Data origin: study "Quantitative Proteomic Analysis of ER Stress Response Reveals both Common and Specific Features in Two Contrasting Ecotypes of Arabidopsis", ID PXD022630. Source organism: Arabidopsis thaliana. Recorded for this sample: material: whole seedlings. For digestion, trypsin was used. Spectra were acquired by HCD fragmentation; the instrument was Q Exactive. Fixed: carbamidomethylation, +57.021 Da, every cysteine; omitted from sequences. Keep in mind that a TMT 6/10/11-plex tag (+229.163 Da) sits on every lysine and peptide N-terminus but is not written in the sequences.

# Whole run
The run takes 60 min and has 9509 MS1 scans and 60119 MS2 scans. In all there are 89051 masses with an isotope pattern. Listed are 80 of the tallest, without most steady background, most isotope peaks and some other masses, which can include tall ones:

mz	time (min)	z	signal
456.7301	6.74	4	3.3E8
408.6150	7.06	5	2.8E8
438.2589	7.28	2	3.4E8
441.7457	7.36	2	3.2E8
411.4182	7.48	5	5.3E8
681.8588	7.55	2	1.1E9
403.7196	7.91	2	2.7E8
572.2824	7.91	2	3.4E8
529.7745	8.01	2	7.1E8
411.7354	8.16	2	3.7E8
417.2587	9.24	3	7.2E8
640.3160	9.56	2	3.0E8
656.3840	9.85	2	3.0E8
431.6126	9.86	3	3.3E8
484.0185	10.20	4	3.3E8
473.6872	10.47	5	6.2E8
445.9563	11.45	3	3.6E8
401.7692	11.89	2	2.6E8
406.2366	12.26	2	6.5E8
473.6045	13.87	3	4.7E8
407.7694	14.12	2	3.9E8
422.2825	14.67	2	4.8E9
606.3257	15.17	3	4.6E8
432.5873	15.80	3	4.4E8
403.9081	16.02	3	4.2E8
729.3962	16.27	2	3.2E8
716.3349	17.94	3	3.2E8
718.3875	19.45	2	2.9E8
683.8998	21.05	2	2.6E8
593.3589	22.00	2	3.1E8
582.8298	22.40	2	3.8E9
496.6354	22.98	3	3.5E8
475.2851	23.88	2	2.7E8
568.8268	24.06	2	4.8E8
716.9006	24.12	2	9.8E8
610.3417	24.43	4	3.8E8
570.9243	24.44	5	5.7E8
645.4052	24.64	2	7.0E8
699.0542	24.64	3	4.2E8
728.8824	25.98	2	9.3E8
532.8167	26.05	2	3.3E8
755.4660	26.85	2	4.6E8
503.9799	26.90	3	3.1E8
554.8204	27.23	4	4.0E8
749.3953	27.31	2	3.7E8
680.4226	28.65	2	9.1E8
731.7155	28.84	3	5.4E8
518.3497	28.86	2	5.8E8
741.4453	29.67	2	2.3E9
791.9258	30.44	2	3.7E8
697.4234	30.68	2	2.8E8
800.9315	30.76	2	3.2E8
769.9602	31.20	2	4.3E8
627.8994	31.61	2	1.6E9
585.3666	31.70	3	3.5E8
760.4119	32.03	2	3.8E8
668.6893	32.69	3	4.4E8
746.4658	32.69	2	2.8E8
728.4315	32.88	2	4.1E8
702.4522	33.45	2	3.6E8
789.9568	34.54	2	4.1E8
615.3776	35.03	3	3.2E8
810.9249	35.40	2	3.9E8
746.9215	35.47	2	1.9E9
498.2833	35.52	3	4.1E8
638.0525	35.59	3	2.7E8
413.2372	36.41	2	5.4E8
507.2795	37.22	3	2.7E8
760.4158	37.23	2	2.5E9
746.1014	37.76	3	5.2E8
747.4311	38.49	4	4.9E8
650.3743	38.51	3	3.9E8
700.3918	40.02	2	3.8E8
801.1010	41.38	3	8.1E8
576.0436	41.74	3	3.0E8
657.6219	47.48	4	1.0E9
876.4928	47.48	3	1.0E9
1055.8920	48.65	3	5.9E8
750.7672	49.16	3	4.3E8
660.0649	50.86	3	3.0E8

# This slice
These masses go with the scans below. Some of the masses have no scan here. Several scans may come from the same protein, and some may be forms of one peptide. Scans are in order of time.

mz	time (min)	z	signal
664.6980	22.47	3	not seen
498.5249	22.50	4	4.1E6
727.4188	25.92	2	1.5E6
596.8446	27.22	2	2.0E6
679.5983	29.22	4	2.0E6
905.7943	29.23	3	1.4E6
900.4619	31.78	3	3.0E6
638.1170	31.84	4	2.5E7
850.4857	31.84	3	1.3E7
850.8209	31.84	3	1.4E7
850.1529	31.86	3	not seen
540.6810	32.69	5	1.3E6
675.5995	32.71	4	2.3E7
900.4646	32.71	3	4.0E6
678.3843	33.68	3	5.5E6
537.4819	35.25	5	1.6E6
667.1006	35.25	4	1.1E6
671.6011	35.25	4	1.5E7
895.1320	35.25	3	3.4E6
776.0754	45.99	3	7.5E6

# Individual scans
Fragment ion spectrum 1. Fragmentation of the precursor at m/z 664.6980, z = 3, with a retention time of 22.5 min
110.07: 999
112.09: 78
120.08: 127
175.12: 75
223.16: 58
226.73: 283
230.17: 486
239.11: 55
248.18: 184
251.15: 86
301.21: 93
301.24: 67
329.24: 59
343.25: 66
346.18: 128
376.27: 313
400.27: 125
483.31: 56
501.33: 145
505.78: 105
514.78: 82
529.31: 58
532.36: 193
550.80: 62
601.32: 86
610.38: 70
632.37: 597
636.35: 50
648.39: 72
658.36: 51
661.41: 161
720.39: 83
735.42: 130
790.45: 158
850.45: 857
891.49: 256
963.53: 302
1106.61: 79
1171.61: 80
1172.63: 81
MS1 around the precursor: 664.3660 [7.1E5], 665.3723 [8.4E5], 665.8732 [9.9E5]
Candidate: AVTFSDLHTEEGVK selected as M+1 (99%)
Protein: Elongation factor 1-beta 2 (At5g19510, Q9SCX3)
Peak identities: 110.07: immonium H; 120.08: immonium F; 223.16: internal LH-CO; 230.17: tag ion; 239.11: internal HT; 251.15: internal LH; 301.21: b1; 376.27: y1; 400.27: b2; 483.31: b3-H2O; 501.33: b3; 505.78: y7-H2O++; 514.78: y7++; 532.36: y3; 550.80: b8++; 601.32: b9++; 648.39: b4; 658.36: precursor-H2O+++; 661.41: y4; 735.42: b5; 790.45: y5; 850.45: b6; 891.49: y6; 963.53: b7

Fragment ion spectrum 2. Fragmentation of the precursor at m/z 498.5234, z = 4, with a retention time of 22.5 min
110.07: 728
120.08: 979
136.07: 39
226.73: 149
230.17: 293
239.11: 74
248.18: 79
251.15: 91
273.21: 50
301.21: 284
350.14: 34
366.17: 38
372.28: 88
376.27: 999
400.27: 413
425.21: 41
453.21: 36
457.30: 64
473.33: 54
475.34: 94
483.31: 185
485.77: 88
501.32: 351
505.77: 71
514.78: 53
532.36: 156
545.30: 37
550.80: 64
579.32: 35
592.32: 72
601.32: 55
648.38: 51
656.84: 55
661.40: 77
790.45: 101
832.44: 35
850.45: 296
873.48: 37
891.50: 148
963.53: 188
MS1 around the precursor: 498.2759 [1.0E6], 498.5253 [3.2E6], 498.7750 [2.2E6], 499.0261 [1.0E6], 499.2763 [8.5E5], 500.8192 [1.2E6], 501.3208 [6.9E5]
Candidate: AVTFSDLHTEEGVK (99%)
Protein: Elongation factor 1-beta 2 (At5g19510, Q9SCX3)
Peak identities: 110.07: immonium H; 120.08: immonium F; 230.17: tag ion; 239.11: internal HT; 251.15: internal LH; 273.21: a1; 301.21: b1; 350.14: internal FSD; 366.17: internal DLH; 372.28: a2; 376.27: y1; 400.27: b2; 453.21: internal SDLH; 473.33: a3; 475.34: y2; 483.31: b3-H2O; 501.32: b3; 505.77: y7-H2O++; 514.78: y7++; 532.36: y3; 550.80: b8++; 592.32: b9-H2O++; 601.32: b9++; 648.38: b4; 656.84: b10-H2O++; 661.40: y4; 790.45: y5; 832.44: b6-H2O; 850.45: b6; 873.48: y6-H2O; 891.50: y6; 963.53: b7

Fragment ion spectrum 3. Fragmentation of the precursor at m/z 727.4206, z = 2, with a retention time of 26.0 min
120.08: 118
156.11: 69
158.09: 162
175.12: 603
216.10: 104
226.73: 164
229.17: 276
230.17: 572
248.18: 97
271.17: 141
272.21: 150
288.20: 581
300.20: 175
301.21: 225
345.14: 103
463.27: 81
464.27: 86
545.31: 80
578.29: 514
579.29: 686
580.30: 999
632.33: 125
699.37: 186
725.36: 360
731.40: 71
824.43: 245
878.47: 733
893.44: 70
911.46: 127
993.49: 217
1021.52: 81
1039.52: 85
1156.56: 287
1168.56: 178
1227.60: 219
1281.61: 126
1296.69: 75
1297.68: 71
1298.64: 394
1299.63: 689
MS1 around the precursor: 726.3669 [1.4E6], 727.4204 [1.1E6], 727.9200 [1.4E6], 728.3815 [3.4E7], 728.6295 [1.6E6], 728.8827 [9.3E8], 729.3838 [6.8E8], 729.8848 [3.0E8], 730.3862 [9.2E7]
Candidate: SVEEYLAGK (65%); alternatively SHGIVVAADSIR (10%)
The evidence is split between these peptides.
Protein: a variant or close relative of Elongation factor 1-beta 2 (At5g19510, Q9SCX3), if the peptide is right
Peak identities for the leading candidate: 230.17: tag ion; 545.31: b3; 1021.52: b7

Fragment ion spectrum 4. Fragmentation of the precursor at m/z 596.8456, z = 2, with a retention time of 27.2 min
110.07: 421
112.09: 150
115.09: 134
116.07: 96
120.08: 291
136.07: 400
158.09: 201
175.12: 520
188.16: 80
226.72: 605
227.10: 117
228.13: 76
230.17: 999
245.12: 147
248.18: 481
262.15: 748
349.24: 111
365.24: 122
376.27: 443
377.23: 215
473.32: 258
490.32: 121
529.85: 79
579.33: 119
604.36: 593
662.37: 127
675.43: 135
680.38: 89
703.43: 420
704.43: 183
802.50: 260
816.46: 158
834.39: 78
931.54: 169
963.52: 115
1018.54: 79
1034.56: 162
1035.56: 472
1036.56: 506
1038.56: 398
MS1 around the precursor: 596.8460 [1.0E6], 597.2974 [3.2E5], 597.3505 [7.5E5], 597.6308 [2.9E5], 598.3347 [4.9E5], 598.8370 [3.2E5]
Candidate: FLNVVESR (99%)
Protein: Alpha-L-fucosidase 1 (FUC1, Q8GW72)
Peak identities: 112.09: immonium R-NH3; 120.08: immonium F; 158.09: y1-NH3; 175.12: y1; 230.17: tag ion; 245.12: y2-NH3; 262.15: y2; 349.24: a1; 377.23: b1; 490.32: b2; 604.36: b3; 675.43: a4; 703.43: b4; 704.43: b4 isotope; 802.50: b5; 816.46: y7; 931.54: b6

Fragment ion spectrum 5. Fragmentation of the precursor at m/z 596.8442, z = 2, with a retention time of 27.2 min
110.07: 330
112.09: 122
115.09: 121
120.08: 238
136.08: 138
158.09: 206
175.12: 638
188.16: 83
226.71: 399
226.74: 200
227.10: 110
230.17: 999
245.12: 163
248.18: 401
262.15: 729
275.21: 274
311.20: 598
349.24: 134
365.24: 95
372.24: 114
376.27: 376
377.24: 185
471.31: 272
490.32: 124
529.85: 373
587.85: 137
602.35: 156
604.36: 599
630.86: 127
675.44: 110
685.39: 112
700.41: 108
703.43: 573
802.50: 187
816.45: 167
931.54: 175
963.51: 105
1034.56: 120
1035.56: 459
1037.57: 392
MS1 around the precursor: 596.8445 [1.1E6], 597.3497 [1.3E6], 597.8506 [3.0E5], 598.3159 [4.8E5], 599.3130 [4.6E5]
The same precursor as scan 4 and at about the same time. Recurring here: scan 4's b2, b3, b4, b5, b6, y1, y2 and y7.
Candidate: FLNVVESR (99%)
Protein: Alpha-L-fucosidase 1 (FUC1, Q8GW72)
Peak identities: 112.09: immonium R-NH3; 120.08: immonium F; 158.09: y1-NH3; 175.12: y1; 230.17: tag ion; 245.12: y2-NH3; 262.15: y2; 349.24: a1; 377.24: b1; 490.32: b2; 587.85: precursor-H2O++; 604.36: b3; 675.44: a4; 703.43: b4; 802.50: b5; 816.45: y7; 931.54: b6

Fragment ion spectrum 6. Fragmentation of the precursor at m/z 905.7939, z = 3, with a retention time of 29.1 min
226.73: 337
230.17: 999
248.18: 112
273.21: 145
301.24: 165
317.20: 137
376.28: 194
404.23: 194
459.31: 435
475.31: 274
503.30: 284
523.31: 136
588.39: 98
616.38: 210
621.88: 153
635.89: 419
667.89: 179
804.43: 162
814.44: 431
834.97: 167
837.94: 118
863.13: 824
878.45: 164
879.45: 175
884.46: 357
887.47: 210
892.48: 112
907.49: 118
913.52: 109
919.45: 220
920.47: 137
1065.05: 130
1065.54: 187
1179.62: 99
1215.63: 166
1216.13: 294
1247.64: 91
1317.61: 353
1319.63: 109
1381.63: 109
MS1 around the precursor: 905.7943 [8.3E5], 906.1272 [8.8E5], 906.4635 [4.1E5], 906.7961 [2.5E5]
Candidate: SSVLM[Oxidation]DVKPWDDETDM[Oxidation]K (99%)
Protein: Elongation factor 1-beta 2 (At5g19510, Q9SCX3)
Peak identities: 230.17: tag ion; 317.20: b1; 376.28: y1; 404.23: b2; 459.31: y2-CH4SO; 475.31: a3; 503.30: b3; 523.31: y2; 588.39: a4; 616.38: b4; 667.89: b8++; 804.43: y5-CH4SO; 814.44: b6-CH4SO; 878.45: b6; 879.45: b6 isotope; 884.46: precursor-CH4SO+++; 887.47: y11-CH4SO++; 913.52: b7-CH4SO; 919.45: y11++; 1317.61: y9-CH4SO; 1381.63: y9

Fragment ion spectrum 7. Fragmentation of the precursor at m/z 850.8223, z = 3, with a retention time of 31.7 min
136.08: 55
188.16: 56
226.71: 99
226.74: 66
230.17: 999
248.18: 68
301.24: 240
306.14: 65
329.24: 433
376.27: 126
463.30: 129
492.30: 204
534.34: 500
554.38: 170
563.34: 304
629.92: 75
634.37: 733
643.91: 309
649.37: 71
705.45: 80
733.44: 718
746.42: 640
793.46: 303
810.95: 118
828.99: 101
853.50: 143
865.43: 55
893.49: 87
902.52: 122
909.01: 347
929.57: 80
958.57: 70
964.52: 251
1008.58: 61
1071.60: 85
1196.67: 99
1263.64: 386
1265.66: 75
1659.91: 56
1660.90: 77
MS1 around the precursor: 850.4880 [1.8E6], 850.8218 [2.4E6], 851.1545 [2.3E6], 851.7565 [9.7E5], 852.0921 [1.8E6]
Candidate: VYAAVPVKPSDAFPN[Deamidated]ASK selected as M+1 (90%)
Protein: Elongation factor 1-beta 2 (At5g19510, Q9SCX3)
Peak identities: 136.08: immonium Y; 230.17: tag ion; 301.24: a1; 306.14: internal YAA; 329.24: b1; 376.27: y1; 463.30: y2; 492.30: b2; 534.34: y3; 554.38: internal PVK; 563.34: b3; 634.37: b4; 643.91: b8++; 649.37: y4; 705.45: a5; 733.44: b5; 746.42: y5; 793.46: b11++; 810.95: y11++; 828.99: b12++; 853.50: internal PVKPSD; 893.49: y6; 902.52: b13++; 909.01: y13++; 929.57: b7; 964.52: y7; 1263.64: y10

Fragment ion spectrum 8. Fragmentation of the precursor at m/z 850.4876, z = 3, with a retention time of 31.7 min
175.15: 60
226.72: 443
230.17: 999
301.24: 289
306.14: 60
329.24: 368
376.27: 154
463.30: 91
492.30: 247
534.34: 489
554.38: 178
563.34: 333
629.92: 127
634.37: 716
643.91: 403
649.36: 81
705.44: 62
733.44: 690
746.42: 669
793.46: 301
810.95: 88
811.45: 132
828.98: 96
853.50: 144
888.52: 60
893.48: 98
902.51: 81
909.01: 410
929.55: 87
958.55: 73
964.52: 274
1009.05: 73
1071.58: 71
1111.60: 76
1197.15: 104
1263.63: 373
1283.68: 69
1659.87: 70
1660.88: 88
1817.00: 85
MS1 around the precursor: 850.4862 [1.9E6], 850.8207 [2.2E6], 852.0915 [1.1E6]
Candidate: VYAAVPVKPSDAFPN[Deamidated]ASK (99%)
Protein: Elongation factor 1-beta 2 (At5g19510, Q9SCX3)
Peak identities: 230.17: tag ion; 301.24: a1; 306.14: internal YAA; 329.24: b1; 376.27: y1; 463.30: y2; 492.30: b2; 534.34: y3; 554.38: internal PVK; 563.34: b3; 634.37: b4; 643.91: b8++; 649.36: y4; 705.44: a5; 733.44: b5; 746.42: y5; 793.46: b11++; 810.95: y11++; 811.45: y11++ isotope; 828.98: b12++; 853.50: internal PVKPSD; 893.48: y6; 902.51: b13++; 909.01: y13++; 929.55: b7; 958.55: y14++; 964.52: y7; 1263.63: y10; 1817.00: y13

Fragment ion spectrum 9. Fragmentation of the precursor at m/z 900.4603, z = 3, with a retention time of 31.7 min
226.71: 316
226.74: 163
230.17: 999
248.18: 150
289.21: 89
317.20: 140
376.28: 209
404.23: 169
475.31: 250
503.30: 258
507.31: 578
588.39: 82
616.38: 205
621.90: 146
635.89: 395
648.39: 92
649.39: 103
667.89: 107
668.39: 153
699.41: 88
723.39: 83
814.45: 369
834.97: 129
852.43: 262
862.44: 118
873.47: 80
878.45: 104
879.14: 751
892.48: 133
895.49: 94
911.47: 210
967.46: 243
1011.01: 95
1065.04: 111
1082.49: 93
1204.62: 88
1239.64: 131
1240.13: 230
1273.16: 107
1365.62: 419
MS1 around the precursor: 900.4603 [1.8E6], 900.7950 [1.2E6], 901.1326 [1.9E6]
Compared with scan 6, the neutral mass is about 16.00 Da lighter. Recurring here: that scan's b1, b2, b3, b4, b6, b8++ and y1. Shifted by that mass, divided by the ion's charge: scan 6's y2 to 507.31, y9 to 1365.62, y11++ to 911.47.
Candidate: SSVLM[Oxidation]DVKPWDDETDMK (99%)
Protein: Elongation factor 1-beta 2 (At5g19510, Q9SCX3)
Peak identities: 230.17: tag ion; 289.21: a1; 317.20: b1; 376.28: y1; 404.23: b2; 475.31: a3; 503.30: b3; 507.31: y2; 588.39: a4; 616.38: b4; 667.89: b8++; 668.39: b8++ isotope; 699.41: b5-CH4SO; 723.39: y4; 814.45: b6-CH4SO; 852.43: y5; 878.45: b6; 879.14: precursor-CH4SO+++; 911.47: y11++; 967.46: y6; 1082.49: y7; 1365.62: y9

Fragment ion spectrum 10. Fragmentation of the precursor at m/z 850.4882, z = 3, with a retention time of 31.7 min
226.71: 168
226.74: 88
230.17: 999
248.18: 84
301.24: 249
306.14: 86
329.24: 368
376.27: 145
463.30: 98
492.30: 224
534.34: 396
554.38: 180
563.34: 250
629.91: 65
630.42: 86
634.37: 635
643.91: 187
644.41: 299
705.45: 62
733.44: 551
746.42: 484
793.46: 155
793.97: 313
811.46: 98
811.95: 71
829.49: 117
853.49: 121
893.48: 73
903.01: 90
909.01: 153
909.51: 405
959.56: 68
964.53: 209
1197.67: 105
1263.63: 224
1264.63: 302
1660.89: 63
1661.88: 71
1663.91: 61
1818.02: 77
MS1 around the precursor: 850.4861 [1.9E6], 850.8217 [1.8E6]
Same precursor as scan 8 and at about the same time. Shared peaks include scan 8's y1, y2, y3, y5, y6, y7, y10 and y13++.
Candidate: VYAAVPVKPSDAFPN[Deamidated]ASK (98%)
Protein: Elongation factor 1-beta 2 (At5g19510, Q9SCX3)
Peak identities: 230.17: tag ion; 301.24: a1; 306.14: internal YAA; 329.24: b1; 376.27: y1; 463.30: y2; 492.30: b2; 534.34: y3; 554.38: internal PVK; 563.34: b3; 634.37: b4; 643.91: b8++; 705.45: a5; 733.44: b5; 746.42: y5; 793.46: b11++; 853.49: internal PVKPSD; 893.48: y6; 909.01: y13++; 964.53: y7; 1263.63: y10; 1264.63: y10 isotope

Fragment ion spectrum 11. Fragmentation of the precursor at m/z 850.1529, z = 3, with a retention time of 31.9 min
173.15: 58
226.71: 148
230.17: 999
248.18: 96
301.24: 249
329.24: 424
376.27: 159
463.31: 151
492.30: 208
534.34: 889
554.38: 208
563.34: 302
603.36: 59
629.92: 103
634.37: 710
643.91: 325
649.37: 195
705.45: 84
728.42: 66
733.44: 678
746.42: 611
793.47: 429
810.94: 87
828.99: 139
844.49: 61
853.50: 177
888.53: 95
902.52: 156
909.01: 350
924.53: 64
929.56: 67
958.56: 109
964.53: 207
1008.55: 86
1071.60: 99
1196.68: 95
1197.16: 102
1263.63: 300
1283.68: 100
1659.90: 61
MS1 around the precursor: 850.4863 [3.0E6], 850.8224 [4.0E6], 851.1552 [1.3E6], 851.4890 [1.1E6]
Against scan 8, this peptide measures about 1.00 Da lighter. The peaks in common include that scan's b7, b8++, b11++, b12++, b13++, y1, y2 and y3.
Candidate: VYAAVPVKPSDAFPNASK (90%)
Protein: Elongation factor 1-beta 2 (At5g19510, Q9SCX3)
Peak identities: 230.17: tag ion; 301.24: a1; 329.24: b1; 376.27: y1; 463.31: y2; 492.30: b2; 534.34: y3; 554.38: internal PVK; 563.34: b3; 634.37: b4; 643.91: b8++; 705.45: a5; 733.44: b5; 793.47: b11++; 828.99: b12++; 844.49: precursor-NH3+++; 853.50: internal PVKPSD; 902.52: b13++; 929.56: b7

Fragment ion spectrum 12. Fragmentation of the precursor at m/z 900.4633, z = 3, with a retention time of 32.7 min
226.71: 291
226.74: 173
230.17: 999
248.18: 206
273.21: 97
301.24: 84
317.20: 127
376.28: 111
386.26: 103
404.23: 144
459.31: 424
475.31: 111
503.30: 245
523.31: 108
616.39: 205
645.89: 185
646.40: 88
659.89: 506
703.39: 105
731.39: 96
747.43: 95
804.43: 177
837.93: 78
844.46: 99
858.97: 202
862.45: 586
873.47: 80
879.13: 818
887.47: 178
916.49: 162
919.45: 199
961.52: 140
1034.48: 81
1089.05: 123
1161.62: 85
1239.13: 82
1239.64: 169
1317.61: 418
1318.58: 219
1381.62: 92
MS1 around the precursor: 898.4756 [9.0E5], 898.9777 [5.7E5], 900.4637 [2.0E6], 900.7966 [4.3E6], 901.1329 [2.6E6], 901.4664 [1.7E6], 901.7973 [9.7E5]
Same precursor as scan 9. A modification may sit on another residue here, which would move the fragments between the two sites. Recurring here: that scan's b1, b2, b3, b4 and y1.
Candidate: SSVLMDVKPWDDETDM[Oxidation]K (99%)
Protein: Elongation factor 1-beta 2 (At5g19510, Q9SCX3)
Peak identities: 230.17: tag ion; 317.20: b1; 376.28: y1; 404.23: b2; 459.31: y2-CH4SO; 475.31: a3; 503.30: b3; 523.31: y2; 616.39: b4; 659.89: b8++; 703.39: internal MDVK; 747.43: b5; 804.43: y5-CH4SO; 858.97: b11++; 862.45: b6; 879.13: precursor-CH4SO+++; 916.49: b12++; 919.45: y6-CH4SO; 961.52: b7; 1034.48: y7-CH4SO; 1089.05: b15++; 1317.61: y9-CH4SO; 1381.62: y9

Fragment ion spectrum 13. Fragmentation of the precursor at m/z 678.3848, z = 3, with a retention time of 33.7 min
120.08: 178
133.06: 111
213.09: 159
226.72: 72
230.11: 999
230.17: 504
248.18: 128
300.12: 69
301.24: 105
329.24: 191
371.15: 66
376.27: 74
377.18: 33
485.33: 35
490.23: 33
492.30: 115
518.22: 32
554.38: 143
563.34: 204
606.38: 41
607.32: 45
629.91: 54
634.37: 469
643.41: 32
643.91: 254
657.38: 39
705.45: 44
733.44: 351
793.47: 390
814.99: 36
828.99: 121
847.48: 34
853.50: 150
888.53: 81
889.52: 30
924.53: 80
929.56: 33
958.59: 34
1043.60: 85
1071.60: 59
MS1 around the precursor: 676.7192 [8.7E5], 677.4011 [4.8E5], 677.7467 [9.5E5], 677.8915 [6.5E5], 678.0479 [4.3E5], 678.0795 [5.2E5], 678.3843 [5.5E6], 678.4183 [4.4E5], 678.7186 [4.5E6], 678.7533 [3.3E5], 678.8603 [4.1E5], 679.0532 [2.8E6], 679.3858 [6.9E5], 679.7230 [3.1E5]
Against scan 11, the neutral mass is about 515.30 Da lighter. Recurring here: that scan's b2, b3, b4, b5, b7, b8++, b11++ and b12++.
Candidate: VYAAVPVKPSDAFPN (99%)
Protein: Elongation factor 1-beta 2 (At5g19510, Q9SCX3)
Peak identities: 120.08: immonium F; 133.06: y1; 213.09: y2-NH3; 230.11: y2; 230.17: tag ion; 300.12: internal PSD; 301.24: a1; 329.24: b1; 371.15: internal PSDA; 377.18: y3; 492.30: b2; 518.22: internal PSDAF; 554.38: internal PVK; 563.34: b3; 606.38: a4; 634.37: b4; 643.91: b8++; 657.38: internal KPSD; 705.45: a5; 733.44: b5; 793.47: b11++; 828.99: b12++; 853.50: internal PVKPSD; 929.56: b7

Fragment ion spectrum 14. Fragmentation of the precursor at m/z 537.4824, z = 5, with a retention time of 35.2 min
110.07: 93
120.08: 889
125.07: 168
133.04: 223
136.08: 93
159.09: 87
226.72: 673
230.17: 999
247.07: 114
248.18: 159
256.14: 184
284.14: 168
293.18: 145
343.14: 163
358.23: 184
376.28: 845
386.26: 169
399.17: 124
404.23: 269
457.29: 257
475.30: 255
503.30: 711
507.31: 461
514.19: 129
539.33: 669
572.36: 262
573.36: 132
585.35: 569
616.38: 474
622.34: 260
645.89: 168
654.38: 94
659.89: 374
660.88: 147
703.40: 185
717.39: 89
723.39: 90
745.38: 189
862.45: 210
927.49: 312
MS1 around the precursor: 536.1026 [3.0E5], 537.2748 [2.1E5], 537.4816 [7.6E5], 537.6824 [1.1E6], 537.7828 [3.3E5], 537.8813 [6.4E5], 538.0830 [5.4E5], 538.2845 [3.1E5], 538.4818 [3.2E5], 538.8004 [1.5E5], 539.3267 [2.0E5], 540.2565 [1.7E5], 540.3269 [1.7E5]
Relative to scan 9, this peptide measures about 15.98 Da lighter. The peaks in common include that scan's b2, b3, b4, y1, y2 and y4. Moved by the same mass, divided by the ion's charge: scan 9's b6 to 862.45, b8++ to 659.89.
Candidate: SSVLMDVKPWDDETDMK (99%)
Protein: Elongation factor 1-beta 2 (At5g19510, Q9SCX3)
Peak identities: 159.09: immonium W; 230.17: tag ion; 376.28: y1; 399.17: internal PWD; 404.23: b2; 475.30: a3; 503.30: b3; 507.31: y2; 514.19: internal PWDD; 572.36: internal DVK; 573.36: internal DVK isotope; 616.38: b4; 622.34: y3; 659.89: b8++; 703.40: internal MDVK; 723.39: y4; 862.45: b6

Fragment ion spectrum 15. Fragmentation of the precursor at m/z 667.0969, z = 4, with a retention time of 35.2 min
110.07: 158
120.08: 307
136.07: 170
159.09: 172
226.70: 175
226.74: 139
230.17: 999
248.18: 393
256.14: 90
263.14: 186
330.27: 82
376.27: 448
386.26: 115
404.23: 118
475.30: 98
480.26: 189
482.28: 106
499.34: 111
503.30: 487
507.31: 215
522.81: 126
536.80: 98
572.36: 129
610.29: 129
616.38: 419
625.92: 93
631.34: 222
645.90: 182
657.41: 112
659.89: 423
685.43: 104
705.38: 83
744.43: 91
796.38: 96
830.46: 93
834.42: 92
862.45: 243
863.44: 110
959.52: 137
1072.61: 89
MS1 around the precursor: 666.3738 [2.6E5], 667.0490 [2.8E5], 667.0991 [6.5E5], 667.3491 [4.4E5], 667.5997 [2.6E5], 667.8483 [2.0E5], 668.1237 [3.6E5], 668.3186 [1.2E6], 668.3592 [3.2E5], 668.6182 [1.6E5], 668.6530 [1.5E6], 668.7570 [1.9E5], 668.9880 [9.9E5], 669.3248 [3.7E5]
Against scan 14, the neutral mass is about 18.02 Da lighter. The peaks in common include scan 14's b2, b3, b4, b6, b8++, y1 and y2. Shifted by that mass: that scan's y4 to 705.38.
Candidate: SSVLMDVKPWDDET[Dehydrated]DMK (60%); alternatively SSVLMDVKPWDDETD[Dehydrated]MK (20%)
Too few site-determining ions to place the modification firmly.
Protein: Elongation factor 1-beta 2 (At5g19510, Q9SCX3), if the peptide is right
Peak identities for the leading candidate: 159.09: immonium W; 230.17: tag ion; 376.27: y1; 404.23: b2; 475.30: a3; 503.30: b3; 507.31: y2; 572.36: internal DVK; 616.38: b4; 659.89: b8++; 705.38: y4; 834.42: y5; 862.45: b6; 863.44: b6 isotope

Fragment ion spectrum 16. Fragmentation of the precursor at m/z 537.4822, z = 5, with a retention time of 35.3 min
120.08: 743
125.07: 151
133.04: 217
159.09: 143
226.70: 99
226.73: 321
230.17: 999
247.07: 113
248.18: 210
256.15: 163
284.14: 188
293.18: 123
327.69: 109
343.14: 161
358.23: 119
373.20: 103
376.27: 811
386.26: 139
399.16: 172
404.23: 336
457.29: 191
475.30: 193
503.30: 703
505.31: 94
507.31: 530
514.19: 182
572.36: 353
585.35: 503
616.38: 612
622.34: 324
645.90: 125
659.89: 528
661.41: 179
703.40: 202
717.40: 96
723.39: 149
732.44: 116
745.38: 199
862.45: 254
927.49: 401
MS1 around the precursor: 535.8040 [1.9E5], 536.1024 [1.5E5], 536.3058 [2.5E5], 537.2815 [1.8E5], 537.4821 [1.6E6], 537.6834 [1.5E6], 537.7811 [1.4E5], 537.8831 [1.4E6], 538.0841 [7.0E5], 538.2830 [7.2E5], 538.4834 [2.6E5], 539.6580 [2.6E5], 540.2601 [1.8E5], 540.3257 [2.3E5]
The same precursor as scan 14 and at about the same time. The peaks in common include that scan's b3, b4, b6, b8++, y1, y2, y3 and y4.
Candidate: SSVLMDVKPWDDETDMK (99%)
Protein: Elongation factor 1-beta 2 (At5g19510, Q9SCX3)
Peak identities: 159.09: immonium W; 230.17: tag ion; 247.07: internal MD; 256.15: internal PW-CO; 284.14: internal PW; 376.27: y1; 399.16: internal PWD; 404.23: b2; 475.30: a3; 503.30: b3; 507.31: y2; 514.19: internal PWDD; 572.36: internal DVK; 616.38: b4; 622.34: y3; 659.89: b8++; 703.40: internal MDVK; 723.39: y4; 862.45: b6

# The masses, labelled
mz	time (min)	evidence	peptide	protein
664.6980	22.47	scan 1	AVTFSDLHTEEGVK selected as M+1	At5g19510
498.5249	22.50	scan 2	AVTFSDLHTEEGVK	At5g19510
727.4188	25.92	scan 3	SVEEYLAGK (uncertain)	a variant or close relative of At5g19510, if the peptide is right
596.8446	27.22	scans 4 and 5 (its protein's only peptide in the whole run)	FLNVVESR	FUC1 (rests on one peptide)
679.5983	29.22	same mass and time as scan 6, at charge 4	SSVLM[Oxidation]DVKPWDDETDM[Oxidation]K	At5g19510
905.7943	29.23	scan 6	SSVLM[Oxidation]DVKPWDDETDM[Oxidation]K	At5g19510
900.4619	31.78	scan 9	SSVLM[Oxidation]DVKPWDDETDMK	At5g19510
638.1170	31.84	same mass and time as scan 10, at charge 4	VYAAVPVKPSDAFPN[Deamidated]ASK	At5g19510
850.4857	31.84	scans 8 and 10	VYAAVPVKPSDAFPN[Deamidated]ASK	At5g19510
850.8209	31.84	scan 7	VYAAVPVKPSDAFPN[Deamidated]ASK selected as M+1	At5g19510
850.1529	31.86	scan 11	VYAAVPVKPSDAFPNASK	At5g19510
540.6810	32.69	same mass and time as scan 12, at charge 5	SSVLMDVKPWDDETDM[Oxidation]K	At5g19510
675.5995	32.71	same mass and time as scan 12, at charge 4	SSVLMDVKPWDDETDM[Oxidation]K	At5g19510
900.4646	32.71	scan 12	SSVLMDVKPWDDETDM[Oxidation]K	At5g19510
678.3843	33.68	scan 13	VYAAVPVKPSDAFPN	At5g19510
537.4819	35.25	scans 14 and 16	SSVLMDVKPWDDETDMK	At5g19510
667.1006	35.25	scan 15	SSVLMDVKPWDDET[Dehydrated]DMK (uncertain)	At5g19510, if the peptide is right
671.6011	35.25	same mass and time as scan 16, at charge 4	SSVLMDVKPWDDETDMK	At5g19510
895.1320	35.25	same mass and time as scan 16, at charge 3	SSVLMDVKPWDDETDMK	At5g19510
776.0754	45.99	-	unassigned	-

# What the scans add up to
- Scans 1, 2, 6, 7, 8, 9, 10, 11, 12, 13, 14 and 16: 4 peptides of Elongation factor 1-beta 2 (At5g19510, Q9SCX3). These scans cover residues 2-15, 39-56 and 136-152 of its 224 residues. Scans 3 and 15 may belong here too.